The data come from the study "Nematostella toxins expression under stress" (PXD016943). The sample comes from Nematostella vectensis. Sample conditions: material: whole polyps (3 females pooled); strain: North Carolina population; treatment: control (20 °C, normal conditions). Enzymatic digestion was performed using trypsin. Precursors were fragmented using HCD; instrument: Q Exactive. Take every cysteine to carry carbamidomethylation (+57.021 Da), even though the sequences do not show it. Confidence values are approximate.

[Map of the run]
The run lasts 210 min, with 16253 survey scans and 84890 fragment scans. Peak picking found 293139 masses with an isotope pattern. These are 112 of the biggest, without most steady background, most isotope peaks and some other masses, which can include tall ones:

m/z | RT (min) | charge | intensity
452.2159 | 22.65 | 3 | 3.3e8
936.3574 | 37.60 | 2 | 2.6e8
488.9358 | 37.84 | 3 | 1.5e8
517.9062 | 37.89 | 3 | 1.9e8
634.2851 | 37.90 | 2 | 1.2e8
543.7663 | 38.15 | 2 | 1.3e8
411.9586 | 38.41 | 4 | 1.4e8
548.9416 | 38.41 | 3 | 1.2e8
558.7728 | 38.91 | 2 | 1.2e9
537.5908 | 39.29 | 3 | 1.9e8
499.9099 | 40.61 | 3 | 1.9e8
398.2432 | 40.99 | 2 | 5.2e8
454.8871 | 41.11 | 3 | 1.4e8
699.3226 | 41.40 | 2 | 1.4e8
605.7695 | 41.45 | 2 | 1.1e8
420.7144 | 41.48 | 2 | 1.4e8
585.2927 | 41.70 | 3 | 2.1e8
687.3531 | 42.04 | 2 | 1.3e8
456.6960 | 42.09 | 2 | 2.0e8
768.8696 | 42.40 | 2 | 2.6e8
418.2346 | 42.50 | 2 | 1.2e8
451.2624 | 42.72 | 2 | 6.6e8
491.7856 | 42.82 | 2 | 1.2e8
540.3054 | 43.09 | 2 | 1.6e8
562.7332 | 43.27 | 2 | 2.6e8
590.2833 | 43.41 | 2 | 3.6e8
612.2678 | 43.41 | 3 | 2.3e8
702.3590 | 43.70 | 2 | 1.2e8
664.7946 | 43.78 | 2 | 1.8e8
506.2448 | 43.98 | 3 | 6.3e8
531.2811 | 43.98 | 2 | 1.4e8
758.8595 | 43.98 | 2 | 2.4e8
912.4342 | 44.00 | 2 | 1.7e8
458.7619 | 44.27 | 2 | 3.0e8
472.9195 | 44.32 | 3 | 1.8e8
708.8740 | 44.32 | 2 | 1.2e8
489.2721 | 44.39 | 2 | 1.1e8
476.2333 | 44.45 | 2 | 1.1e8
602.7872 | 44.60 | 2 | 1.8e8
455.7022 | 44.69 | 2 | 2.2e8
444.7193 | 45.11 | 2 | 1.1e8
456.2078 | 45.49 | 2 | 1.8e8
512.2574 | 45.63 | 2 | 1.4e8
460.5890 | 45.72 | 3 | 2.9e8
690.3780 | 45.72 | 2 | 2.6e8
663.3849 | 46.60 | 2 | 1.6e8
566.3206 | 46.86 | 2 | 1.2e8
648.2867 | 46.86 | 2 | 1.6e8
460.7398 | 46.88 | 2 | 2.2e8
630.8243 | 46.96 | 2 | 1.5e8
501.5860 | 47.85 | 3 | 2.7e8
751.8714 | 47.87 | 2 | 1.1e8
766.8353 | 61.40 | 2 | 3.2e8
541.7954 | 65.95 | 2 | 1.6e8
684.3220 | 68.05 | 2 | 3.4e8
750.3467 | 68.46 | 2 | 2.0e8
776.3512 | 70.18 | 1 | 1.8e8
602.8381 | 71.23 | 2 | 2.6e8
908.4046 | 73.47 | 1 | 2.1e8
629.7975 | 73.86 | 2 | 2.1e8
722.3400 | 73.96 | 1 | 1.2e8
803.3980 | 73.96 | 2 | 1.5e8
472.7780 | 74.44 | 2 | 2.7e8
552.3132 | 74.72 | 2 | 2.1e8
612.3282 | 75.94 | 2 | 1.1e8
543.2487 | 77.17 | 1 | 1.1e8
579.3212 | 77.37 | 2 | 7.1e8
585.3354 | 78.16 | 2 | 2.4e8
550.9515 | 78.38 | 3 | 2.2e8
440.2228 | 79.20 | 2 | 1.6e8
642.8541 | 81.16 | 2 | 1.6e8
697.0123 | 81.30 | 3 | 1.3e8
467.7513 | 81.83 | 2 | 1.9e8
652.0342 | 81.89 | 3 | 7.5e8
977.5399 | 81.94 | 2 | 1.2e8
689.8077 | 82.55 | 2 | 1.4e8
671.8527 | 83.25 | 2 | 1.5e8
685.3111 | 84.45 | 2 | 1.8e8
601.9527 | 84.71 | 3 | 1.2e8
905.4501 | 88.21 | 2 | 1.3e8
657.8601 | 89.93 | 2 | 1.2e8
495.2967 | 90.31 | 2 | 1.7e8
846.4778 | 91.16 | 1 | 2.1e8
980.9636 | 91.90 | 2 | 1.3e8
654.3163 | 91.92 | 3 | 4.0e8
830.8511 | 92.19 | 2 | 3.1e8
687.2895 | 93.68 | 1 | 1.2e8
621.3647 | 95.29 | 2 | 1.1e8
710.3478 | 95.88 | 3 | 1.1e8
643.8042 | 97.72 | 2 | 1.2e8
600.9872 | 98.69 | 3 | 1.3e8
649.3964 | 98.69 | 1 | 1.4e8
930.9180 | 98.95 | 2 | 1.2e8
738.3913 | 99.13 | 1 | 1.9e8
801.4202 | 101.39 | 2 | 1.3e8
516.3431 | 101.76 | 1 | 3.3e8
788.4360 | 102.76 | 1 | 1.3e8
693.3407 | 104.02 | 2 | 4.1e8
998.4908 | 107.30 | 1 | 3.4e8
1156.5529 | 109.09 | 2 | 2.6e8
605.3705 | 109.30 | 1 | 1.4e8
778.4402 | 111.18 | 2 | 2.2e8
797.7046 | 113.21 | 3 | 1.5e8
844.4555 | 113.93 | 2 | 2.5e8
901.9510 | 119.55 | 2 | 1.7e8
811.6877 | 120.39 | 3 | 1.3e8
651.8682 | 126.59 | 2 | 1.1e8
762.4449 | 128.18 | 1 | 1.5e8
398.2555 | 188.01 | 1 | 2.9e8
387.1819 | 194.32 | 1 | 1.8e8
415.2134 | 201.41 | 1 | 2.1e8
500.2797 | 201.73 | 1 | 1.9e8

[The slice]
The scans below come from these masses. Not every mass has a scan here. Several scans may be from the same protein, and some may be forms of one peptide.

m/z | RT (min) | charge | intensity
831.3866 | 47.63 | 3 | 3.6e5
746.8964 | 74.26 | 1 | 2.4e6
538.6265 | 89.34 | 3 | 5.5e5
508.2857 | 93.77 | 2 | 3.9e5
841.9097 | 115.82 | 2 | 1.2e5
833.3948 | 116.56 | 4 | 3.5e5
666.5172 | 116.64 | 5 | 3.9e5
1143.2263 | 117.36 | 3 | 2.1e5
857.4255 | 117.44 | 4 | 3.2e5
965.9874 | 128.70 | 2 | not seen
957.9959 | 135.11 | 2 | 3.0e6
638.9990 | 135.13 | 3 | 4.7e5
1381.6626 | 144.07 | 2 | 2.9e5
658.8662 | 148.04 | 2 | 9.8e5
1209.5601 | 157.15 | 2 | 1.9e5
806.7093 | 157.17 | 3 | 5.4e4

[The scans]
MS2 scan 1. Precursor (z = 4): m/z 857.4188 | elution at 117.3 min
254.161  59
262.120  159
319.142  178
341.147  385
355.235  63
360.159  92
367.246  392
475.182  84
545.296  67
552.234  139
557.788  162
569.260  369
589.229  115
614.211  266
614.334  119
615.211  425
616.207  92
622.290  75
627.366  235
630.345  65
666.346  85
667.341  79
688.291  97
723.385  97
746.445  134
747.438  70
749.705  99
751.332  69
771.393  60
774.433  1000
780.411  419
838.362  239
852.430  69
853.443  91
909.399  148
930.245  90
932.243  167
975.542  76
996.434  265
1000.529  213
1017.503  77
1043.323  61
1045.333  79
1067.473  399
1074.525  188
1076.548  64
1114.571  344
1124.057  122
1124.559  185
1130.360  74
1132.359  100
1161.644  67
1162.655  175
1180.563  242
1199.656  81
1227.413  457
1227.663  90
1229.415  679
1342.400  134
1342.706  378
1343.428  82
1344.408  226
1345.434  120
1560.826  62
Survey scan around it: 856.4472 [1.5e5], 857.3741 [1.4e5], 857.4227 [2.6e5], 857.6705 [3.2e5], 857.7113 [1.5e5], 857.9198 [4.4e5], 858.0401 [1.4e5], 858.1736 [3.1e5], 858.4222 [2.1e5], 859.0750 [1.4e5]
Fragment matches:
360.159  int. PFD
475.182  int. PFDD
545.296  b10++
589.229  int. PFDDN
622.290  y5+
630.345  b12++
723.385  b13++
749.705  b20+++
751.332  y6+
780.411  b14++
838.362  y7+
909.399  y8+
996.434  y9+
1017.503  b18++
1067.473  y10+
1074.525  b19++
1124.057  b20++
1124.559  b20++ iso1
1180.563  y11+
Best hit: VNGHTRPVLDLGWNPFDDNVIASASEDCSIK [90%]
Protein: Coronin (NEMVEDRAFT_v1g206544, A7S473)

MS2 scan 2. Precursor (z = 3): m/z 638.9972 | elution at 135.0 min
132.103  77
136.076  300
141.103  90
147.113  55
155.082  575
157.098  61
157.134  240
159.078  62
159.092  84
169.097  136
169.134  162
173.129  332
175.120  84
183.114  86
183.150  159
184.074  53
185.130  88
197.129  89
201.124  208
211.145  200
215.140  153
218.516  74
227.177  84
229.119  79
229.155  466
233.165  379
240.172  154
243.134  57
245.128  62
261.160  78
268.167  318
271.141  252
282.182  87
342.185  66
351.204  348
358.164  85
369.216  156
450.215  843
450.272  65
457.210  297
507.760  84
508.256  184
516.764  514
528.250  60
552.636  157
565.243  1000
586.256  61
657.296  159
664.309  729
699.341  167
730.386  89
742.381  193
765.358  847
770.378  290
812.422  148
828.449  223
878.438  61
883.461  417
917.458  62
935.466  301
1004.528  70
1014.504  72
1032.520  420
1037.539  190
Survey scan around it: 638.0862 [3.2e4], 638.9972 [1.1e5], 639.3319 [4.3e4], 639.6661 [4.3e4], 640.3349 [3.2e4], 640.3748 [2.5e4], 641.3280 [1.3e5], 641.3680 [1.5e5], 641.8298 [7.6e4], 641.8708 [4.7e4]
Fragment matches:
141.103  a2+
155.082  int. PG
169.097  b2+
173.129  int. TV-CO
175.120  y1+
183.114  int. TV-H2O
183.150  int. PL-CO
197.129  int. LT-H2O
201.124  int. TV
211.145  int. PL
215.140  int. LT
227.177  int. LL
243.134  int. EL
245.128  y2-NH3+
268.167  int. LPG
282.182  b3+
342.185  int. PLM
358.164  int. DEL
369.216  int. PGLT
450.215  y4+
457.210  int. PLMD
507.760  y10-H2O++
508.256  y10-NH3++
516.764  y10++
528.250  b5+
565.243  y5+
586.256  int. PLMDE
657.296  b6+
664.309  y6+
699.341  int. PLMDEL
742.381  a7+
765.358  y7+
770.378  b7+
878.438  y8+
883.461  b8+
917.458  y9-H2O+
935.466  y9+
1014.504  y10-H2O+
1032.520  y10+
1037.539  b10+
Best hit: APLMDELLPGLTVDGMSR [99%]
Protein: Coronin (NEMVEDRAFT_v1g206544, A7S473)

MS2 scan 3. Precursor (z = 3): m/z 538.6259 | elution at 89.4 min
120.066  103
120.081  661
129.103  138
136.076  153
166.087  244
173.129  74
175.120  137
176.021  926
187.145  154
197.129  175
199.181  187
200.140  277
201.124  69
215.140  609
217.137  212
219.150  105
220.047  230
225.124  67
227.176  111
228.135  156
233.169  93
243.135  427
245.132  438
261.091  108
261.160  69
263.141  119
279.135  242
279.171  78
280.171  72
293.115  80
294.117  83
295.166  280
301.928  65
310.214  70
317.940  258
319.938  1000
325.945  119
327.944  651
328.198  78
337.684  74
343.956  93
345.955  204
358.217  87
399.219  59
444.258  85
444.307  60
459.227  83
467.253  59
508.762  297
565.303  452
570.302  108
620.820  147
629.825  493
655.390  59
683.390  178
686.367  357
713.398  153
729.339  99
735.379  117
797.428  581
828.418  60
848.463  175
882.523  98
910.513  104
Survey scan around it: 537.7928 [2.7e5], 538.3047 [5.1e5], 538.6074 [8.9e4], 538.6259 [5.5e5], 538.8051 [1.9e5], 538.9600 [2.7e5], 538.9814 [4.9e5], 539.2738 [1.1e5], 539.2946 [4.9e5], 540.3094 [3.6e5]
Fragment matches:
175.120  y1+
215.140  a2+
225.124  b2-H2O+
243.135  b2+
280.171  y4++
337.684  y5++
444.307  y3+
459.227  y7++
467.253  b4-H2O+
508.762  y8++
565.303  y9++
620.820  y10-H2O++
629.825  y10++
686.367  y11++
Best hit: ELIELVQDDDRIR [99%]
Protein: ENTH domain-containing protein (NEMVEDRAFT_v1g82777, A7RIC8)

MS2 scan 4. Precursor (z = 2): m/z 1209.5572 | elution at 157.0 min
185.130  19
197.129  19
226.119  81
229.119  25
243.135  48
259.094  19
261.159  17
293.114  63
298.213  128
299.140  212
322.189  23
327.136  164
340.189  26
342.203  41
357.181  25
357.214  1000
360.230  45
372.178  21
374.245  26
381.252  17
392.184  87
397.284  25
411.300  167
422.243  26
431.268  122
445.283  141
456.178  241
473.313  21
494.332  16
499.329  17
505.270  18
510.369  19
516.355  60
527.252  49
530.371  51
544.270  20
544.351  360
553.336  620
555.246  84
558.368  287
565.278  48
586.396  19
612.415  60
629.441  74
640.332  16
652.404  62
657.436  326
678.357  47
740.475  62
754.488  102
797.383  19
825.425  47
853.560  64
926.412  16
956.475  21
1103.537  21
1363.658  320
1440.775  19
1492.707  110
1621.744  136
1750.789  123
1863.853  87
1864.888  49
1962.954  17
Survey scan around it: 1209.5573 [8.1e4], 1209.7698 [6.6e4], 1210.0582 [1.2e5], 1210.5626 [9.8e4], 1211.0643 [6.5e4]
Fragment matches:
299.140  a2+
322.189  y2+
327.136  b2+
342.203  int. EVL
357.181  int. LNE
372.178  int. LEE
392.184  int. YEV
456.178  b3+
505.270  int. YEVL
527.252  a4+
555.246  b4+
565.278  y4+
678.357  y5+
797.383  b6+
825.425  y6+
926.412  b7+
956.475  y7+
1103.537  y8+
1363.658  y10+
1492.707  y11+
1621.744  y12+
1750.789  y13+
1863.853  y14+
1962.954  y15+
Best hit: YYEVLEEEPYFMFLNEFR [99%]
Protein: Coronin (NEMVEDRAFT_v1g206544, A7S473)

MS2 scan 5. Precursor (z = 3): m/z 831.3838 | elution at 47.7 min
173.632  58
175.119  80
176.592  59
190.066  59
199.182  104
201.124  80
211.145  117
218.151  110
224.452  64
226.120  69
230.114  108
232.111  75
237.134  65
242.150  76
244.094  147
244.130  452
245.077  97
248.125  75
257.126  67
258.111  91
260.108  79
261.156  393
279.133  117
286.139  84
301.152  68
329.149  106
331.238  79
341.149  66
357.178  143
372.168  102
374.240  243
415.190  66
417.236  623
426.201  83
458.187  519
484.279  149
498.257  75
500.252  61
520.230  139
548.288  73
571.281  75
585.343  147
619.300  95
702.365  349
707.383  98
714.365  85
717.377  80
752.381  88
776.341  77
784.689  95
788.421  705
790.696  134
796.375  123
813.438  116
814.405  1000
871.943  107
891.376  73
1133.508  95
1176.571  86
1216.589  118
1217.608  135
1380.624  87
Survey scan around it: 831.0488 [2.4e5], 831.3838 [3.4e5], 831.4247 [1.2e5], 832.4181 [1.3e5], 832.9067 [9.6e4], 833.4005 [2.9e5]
Fragment matches:
286.139  int. DLG
301.152  a3+
329.149  b3+
458.187  b4+
484.279  y4+
500.252  y9++
585.343  y5+
714.365  y13++
814.405  y15++
Best hit: NVDEM[Oxidation]EETVDIAEEDLGTHSIK as its M+2 isotope [40%]
Protein: Uncharacterized protein (NEMVEDRAFT_v1g248510, A7T1G1), if the peptide is right

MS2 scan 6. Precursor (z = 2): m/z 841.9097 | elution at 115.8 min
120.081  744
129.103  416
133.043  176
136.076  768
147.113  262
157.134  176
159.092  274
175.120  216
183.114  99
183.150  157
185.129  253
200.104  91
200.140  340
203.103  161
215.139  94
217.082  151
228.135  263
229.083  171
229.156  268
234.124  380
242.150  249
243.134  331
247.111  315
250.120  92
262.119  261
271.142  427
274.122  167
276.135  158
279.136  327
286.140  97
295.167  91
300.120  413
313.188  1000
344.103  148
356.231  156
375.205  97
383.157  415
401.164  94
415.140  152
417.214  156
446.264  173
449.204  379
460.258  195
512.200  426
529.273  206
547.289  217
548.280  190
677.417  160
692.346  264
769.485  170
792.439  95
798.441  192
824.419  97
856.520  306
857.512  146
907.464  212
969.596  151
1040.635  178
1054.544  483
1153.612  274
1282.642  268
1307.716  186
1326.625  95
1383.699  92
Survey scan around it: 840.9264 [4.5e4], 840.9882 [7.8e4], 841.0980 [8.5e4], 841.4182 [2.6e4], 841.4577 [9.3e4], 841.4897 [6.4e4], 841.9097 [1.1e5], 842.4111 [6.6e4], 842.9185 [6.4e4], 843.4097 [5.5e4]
Fragment matches:
120.081  Imm-F
129.103  y1-H2O+
147.113  y1+
229.083  b2+
300.120  b3+
375.205  int. NLF
383.157  b4-H2O+
401.164  b4+
512.200  b5-H2O+
677.417  y5+
692.346  y11++
792.439  y6+
907.464  y7+
1054.544  y8+
1153.612  y9+
1282.642  y10+
1383.699  y11+
Best hit: [Acetyl]-ADATEVFDDNLFRK [99%]
Protein: Aminoglycoside phosphotransferase domain-containing protein (NEMVEDRAFT_v1g207020, A7S596)

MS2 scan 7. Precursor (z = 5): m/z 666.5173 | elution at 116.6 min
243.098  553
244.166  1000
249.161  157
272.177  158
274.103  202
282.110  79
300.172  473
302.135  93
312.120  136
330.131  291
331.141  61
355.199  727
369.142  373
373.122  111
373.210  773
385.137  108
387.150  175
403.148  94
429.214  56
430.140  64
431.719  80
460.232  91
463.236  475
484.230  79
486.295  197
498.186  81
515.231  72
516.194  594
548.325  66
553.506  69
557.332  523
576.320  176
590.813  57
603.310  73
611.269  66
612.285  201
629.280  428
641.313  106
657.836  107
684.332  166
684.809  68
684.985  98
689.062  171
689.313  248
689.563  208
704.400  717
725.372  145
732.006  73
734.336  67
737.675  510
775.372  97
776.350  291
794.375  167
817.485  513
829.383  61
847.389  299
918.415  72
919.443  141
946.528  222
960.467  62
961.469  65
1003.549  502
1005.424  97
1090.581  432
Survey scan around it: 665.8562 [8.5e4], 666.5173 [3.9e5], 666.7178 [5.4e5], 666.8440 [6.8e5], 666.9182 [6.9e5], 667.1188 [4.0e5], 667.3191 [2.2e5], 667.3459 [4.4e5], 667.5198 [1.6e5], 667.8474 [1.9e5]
Fragment matches:
272.177  a2+
300.172  b2+
373.122  int. PDC
430.140  int. PDCG
431.719  y7++
460.232  y8++
463.236  b3+
484.230  y4+
548.325  a4+
576.320  b4+
612.285  y5+
641.313  y16+++
684.332  y17+++
725.372  y6+
737.675  y18+++
775.372  y19+++
794.375  y20+++
918.415  y23+++
919.443  y8+
961.469  y16++
Best hit: IWYIPDCGLCEDLNREDFIGHLQGHDR [99%]
Protein: Coronin (NEMVEDRAFT_v1g206544, A7S473)

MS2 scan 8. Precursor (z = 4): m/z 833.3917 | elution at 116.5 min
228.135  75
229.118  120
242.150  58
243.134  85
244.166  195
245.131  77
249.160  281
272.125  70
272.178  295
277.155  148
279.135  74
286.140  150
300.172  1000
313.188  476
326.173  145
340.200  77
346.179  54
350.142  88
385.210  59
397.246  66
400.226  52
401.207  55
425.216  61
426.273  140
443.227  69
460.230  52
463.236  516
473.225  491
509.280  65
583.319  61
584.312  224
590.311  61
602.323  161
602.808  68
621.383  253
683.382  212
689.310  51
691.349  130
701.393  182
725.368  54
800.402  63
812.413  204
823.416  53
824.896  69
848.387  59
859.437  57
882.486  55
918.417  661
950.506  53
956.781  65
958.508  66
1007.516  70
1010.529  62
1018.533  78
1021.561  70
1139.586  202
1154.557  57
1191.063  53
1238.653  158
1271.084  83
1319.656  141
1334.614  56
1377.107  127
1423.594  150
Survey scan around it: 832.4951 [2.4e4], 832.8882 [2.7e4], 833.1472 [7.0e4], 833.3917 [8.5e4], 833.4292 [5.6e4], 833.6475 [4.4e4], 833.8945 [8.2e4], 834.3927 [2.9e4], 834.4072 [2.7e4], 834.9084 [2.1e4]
Fragment matches:
272.178  a2+
300.172  b2+
326.173  int. IPD
460.230  y8++
463.236  b3+
590.311  y10++
725.368  y6+
918.417  y23+++
1191.063  y20++
1271.084  y21++
1377.107  y23++
Best hit: IWYIPDCGLCEDLNREDFIGHLQGHDR as its M+2 isotope [85%]
Protein: Coronin (NEMVEDRAFT_v1g206544, A7S473)

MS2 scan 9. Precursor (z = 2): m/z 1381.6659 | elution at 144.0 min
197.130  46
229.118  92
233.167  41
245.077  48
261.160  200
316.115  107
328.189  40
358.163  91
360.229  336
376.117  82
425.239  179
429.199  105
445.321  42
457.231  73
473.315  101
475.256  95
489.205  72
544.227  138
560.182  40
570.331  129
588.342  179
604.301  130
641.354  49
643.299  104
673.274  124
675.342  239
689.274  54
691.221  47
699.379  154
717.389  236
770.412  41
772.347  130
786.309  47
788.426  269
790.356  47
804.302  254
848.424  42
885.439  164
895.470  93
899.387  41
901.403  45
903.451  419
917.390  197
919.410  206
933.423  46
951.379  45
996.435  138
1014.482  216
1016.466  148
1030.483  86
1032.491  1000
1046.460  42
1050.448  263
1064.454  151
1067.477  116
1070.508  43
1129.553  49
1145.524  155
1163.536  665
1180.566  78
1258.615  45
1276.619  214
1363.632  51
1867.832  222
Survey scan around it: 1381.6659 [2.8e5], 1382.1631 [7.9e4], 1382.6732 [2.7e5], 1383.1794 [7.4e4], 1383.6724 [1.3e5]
Against scan 1, this peptide measures about 664.33 Da lighter. The peaks in common include scan 1's y9+, y10+ and y11+.
Fragment matches:
197.130  b2+
425.239  b4+
895.470  b8+
996.435  y9+
1050.448  y10-NH3+
1067.477  y10+
1163.536  y11-NH3+
1180.566  y11+
1867.832  y17+
Best hit: PVLDLGWNPFDDNVIASASEDCSIK [90%]
Protein: Coronin (NEMVEDRAFT_v1g206544, A7S473)

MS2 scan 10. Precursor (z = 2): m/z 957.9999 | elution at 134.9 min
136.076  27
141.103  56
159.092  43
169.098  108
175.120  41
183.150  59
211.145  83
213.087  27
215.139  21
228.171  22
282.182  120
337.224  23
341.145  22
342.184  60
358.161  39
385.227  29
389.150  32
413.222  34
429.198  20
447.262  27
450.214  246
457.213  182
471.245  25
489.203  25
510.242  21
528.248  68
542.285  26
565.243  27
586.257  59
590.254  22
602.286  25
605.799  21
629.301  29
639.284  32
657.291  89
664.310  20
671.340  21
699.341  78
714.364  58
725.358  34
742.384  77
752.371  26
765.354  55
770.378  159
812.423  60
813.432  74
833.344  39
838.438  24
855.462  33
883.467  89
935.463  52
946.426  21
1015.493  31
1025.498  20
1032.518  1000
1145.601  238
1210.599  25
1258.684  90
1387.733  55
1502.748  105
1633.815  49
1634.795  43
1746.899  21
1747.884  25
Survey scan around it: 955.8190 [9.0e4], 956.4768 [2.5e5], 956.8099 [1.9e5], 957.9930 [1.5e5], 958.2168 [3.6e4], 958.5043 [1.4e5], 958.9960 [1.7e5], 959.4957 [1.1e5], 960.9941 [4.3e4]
Same neutral mass as scan 2, in a different charge state and at about the same time. Shared peaks include scan 2's b8+, y1+, y4+, y5+, y6+, y7+, y9+ and y10+.
Fragment matches:
141.103  a2+
169.098  b2+
175.120  y1+
183.150  int. PL-CO
211.145  int. PL
215.139  int. LT
282.182  b3+
342.184  int. PLM
358.161  int. DEL
385.227  a4+
413.222  b4+
450.214  y4+
457.213  int. PLMD
471.245  int. DELL
489.203  int. LMDE
510.242  b5-H2O+
528.248  b5+
565.243  y5+
586.257  int. PLMDE
629.301  a6+
639.284  b6-H2O+
657.291  b6+
664.310  y6+
699.341  int. PLMDEL
742.384  a7+
752.371  b7-H2O+
765.354  y7+
770.378  b7+
855.462  a8+
883.467  b8+
935.463  y9+
1015.493  y10-NH3+
1032.518  y10+
1145.601  y11+
1258.684  y12+
1387.733  y13+
1502.748  y14+
1633.815  y15+
1746.899  y16+
Best hit: APLMDELLPGLTVDGMSR [90%]
Protein: Coronin (NEMVEDRAFT_v1g206544, A7S473)

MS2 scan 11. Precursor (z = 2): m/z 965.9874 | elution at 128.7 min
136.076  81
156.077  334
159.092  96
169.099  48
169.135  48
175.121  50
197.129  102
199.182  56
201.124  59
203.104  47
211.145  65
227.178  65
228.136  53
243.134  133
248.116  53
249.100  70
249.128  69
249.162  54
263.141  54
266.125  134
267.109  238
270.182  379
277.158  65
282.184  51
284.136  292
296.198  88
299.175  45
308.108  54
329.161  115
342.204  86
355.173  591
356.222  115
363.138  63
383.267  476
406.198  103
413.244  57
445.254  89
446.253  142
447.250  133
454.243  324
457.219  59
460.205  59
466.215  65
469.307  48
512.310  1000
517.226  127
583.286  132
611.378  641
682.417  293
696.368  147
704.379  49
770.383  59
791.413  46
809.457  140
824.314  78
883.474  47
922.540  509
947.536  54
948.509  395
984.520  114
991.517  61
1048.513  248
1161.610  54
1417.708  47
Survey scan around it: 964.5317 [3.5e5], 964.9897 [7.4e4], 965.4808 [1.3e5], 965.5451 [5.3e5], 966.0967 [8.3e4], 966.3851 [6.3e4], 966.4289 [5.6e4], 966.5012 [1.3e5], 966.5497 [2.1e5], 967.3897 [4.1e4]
Compared with scan 10, this peptide measures about 15.97 Da heavier. Recurring here: scan 10's b2+, b3+, b7+, b8+ and y1+. Moved by the same mass: that scan's y10+ to 1048.513.
Fragment matches:
169.099  b2+
175.121  y1+
282.184  b3+
466.215  y4+
770.383  b7+
883.474  b8+
984.520  y10-CH4SO+
1048.513  y10+
1161.610  y11+
Best hit: APLMDELLPGLTVDGM[Oxidation]SR [90%]
Protein: Coronin (NEMVEDRAFT_v1g206544, A7S473)

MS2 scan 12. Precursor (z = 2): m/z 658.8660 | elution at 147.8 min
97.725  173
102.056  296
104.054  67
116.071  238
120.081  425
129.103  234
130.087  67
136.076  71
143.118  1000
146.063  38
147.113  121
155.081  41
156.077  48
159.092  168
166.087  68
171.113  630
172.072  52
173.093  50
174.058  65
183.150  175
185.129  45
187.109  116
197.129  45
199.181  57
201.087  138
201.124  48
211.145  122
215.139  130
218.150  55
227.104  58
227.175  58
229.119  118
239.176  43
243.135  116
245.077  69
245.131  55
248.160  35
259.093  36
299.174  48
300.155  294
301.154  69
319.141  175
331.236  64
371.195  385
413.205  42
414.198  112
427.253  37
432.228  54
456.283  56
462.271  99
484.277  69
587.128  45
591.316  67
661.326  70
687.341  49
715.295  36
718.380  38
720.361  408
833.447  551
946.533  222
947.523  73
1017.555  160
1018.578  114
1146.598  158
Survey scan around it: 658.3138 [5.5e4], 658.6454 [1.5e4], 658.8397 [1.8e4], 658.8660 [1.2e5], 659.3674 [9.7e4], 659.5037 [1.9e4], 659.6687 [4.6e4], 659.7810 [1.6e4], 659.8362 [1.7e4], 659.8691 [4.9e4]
Fragment matches:
102.056  Imm-E
104.054  Imm-M
129.103  y1-H2O+
130.087  y1-NH3+
143.118  a2+
147.113  y1+
171.113  b2+
173.093  int. EA-CO
185.129  int. AI
199.181  int. II-CO
201.087  int. EA
201.124  y2-NH3+
215.139  int. IE-CO
218.150  y2+
227.175  int. II
243.135  int. IE
245.131  int. ML
259.093  int. EE
300.155  b3+
331.236  y3+
371.195  b4+
427.253  int. IEAI
456.283  a5+
462.271  y4+
484.277  b5+
591.316  y5+
720.361  y6+
833.447  y7+
946.533  y8+
1017.555  y9+
1146.598  y10+
Best hit: GIEAIIEEMLAK [99%]
Protein: Uncharacterized protein (NEMVEDRAFT_v1g248510, A7T1G1)

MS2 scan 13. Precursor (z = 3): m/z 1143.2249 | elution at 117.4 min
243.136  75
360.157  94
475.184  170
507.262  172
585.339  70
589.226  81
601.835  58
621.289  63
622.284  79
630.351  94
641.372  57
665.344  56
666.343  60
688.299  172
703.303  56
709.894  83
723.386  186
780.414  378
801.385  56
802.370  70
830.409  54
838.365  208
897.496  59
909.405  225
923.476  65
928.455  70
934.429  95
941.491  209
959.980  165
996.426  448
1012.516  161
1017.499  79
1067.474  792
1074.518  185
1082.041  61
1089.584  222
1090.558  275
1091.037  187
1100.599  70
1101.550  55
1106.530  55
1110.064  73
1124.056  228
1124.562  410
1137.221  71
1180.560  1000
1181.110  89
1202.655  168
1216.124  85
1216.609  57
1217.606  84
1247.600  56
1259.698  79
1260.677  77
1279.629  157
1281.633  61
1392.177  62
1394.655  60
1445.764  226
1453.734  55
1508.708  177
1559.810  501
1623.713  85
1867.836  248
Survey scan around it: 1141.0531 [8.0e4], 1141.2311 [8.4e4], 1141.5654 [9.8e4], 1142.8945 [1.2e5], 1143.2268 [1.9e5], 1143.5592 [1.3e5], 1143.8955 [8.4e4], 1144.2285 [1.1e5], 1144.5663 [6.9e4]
Fragment matches:
360.157  int. PFD
475.184  int. PFDD
507.262  y4+
589.226  int. PFDDN
601.835  b11++
622.284  y5+
630.351  b12++
665.344  b6+
666.343  b6+ iso1
688.299  int. PFDDNV
723.386  b13++
780.414  b14++
838.365  y7+
909.405  y8+
934.429  y17++
959.980  b17++
996.426  y9+
1017.499  b18++
1067.474  y10+
1074.518  b19++
1089.584  b10+
1124.056  b20++
1124.562  b20++ iso1
1137.221  p-NH3+++
1180.560  y11+
1202.655  b11+
1216.124  b22++
1259.698  b12+
1279.629  y12+
1394.655  b26-NH3++
1445.764  b13+
1508.708  y14+
1559.810  b14+
1623.713  y15+
1867.836  y17+
Best hit: VNGHTRPVLDLGWNPFDDNVIASASEDCSIK as its M+1 isotope [99%]
Protein: Coronin (NEMVEDRAFT_v1g206544, A7S473)

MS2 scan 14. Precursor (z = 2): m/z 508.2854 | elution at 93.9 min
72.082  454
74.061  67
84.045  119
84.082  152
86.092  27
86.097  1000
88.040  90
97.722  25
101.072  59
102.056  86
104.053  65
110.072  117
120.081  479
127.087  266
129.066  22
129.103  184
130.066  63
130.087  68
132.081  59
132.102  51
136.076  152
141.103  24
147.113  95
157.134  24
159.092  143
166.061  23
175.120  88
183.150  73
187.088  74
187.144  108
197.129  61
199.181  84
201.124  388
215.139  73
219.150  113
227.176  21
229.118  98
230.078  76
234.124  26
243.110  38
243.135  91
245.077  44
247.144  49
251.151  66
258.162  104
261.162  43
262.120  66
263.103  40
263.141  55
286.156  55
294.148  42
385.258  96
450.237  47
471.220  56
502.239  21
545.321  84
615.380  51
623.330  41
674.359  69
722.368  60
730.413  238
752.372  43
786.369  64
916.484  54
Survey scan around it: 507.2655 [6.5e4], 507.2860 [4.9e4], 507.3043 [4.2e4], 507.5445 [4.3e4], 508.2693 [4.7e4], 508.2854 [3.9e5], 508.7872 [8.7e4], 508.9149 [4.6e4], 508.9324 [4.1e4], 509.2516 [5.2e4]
Fragment matches:
72.082  Imm-V
84.082  Imm-K-NH3
86.097  Imm-L/I
88.040  Imm-D
129.103  y1-H2O+
130.087  y1-NH3+
147.113  y1+
159.092  Imm-W
243.110  int. GNA
258.162  a2+
286.156  b2+
450.237  y8-NH3++
615.380  y6+
730.413  y7+
916.484  y8+
Best hit: VWDLGNALK [65%]
Protein: Coronin (NEMVEDRAFT_v1g206544, A7S473), if the peptide is right

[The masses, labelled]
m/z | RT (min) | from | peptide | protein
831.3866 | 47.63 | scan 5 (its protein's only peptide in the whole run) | NVDEM[Oxidation]EETVDIAEEDLGTHSIK as its M+2 isotope (only a guess) | Uncharacterized protein (A7T1G1), if the peptide is right (rests on one peptide)
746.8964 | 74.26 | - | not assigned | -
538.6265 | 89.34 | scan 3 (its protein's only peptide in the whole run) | ELIELVQDDDRIR | ENTH domain-containing protein (A7RIC8) (rests on one peptide)
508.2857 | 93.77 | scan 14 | VWDLGNALK (uncertain) | Coronin (A7S473), if the peptide is right
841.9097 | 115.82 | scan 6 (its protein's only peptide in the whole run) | [Acetyl]-ADATEVFDDNLFRK | Aminoglycoside phosphotransferase domain-containing protein (A7S596) (rests on one peptide)
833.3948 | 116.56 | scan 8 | IWYIPDCGLCEDLNREDFIGHLQGHDR as its M+2 isotope | Coronin (A7S473)
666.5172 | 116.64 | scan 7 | IWYIPDCGLCEDLNREDFIGHLQGHDR | Coronin (A7S473)
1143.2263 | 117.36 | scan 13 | VNGHTRPVLDLGWNPFDDNVIASASEDCSIK as its M+1 isotope | Coronin (A7S473)
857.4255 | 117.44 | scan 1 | VNGHTRPVLDLGWNPFDDNVIASASEDCSIK | Coronin (A7S473)
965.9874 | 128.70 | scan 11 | APLMDELLPGLTVDGM[Oxidation]SR | Coronin (A7S473)
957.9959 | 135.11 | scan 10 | APLMDELLPGLTVDGMSR | Coronin (A7S473)
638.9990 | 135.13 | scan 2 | APLMDELLPGLTVDGMSR | Coronin (A7S473)
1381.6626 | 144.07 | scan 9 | PVLDLGWNPFDDNVIASASEDCSIK | Coronin (A7S473)
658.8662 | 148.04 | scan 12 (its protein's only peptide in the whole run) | GIEAIIEEMLAK | Uncharacterized protein (A7T1G1) (rests on one peptide)
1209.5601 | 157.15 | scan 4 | YYEVLEEEPYFMFLNEFR | Coronin (A7S473)
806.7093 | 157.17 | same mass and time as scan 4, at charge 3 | YYEVLEEEPYFMFLNEFR | Coronin (A7S473)

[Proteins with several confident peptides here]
- Scans 1, 2, 4, 7, 8, 9, 10, 11 and 13: 5 peptides of Coronin (NEMVEDRAFT_v1g206544, A7S473). These scans cover residues 82-139, 300-317 and 394-411 of its 448 residues. Scan 14 may belong here too.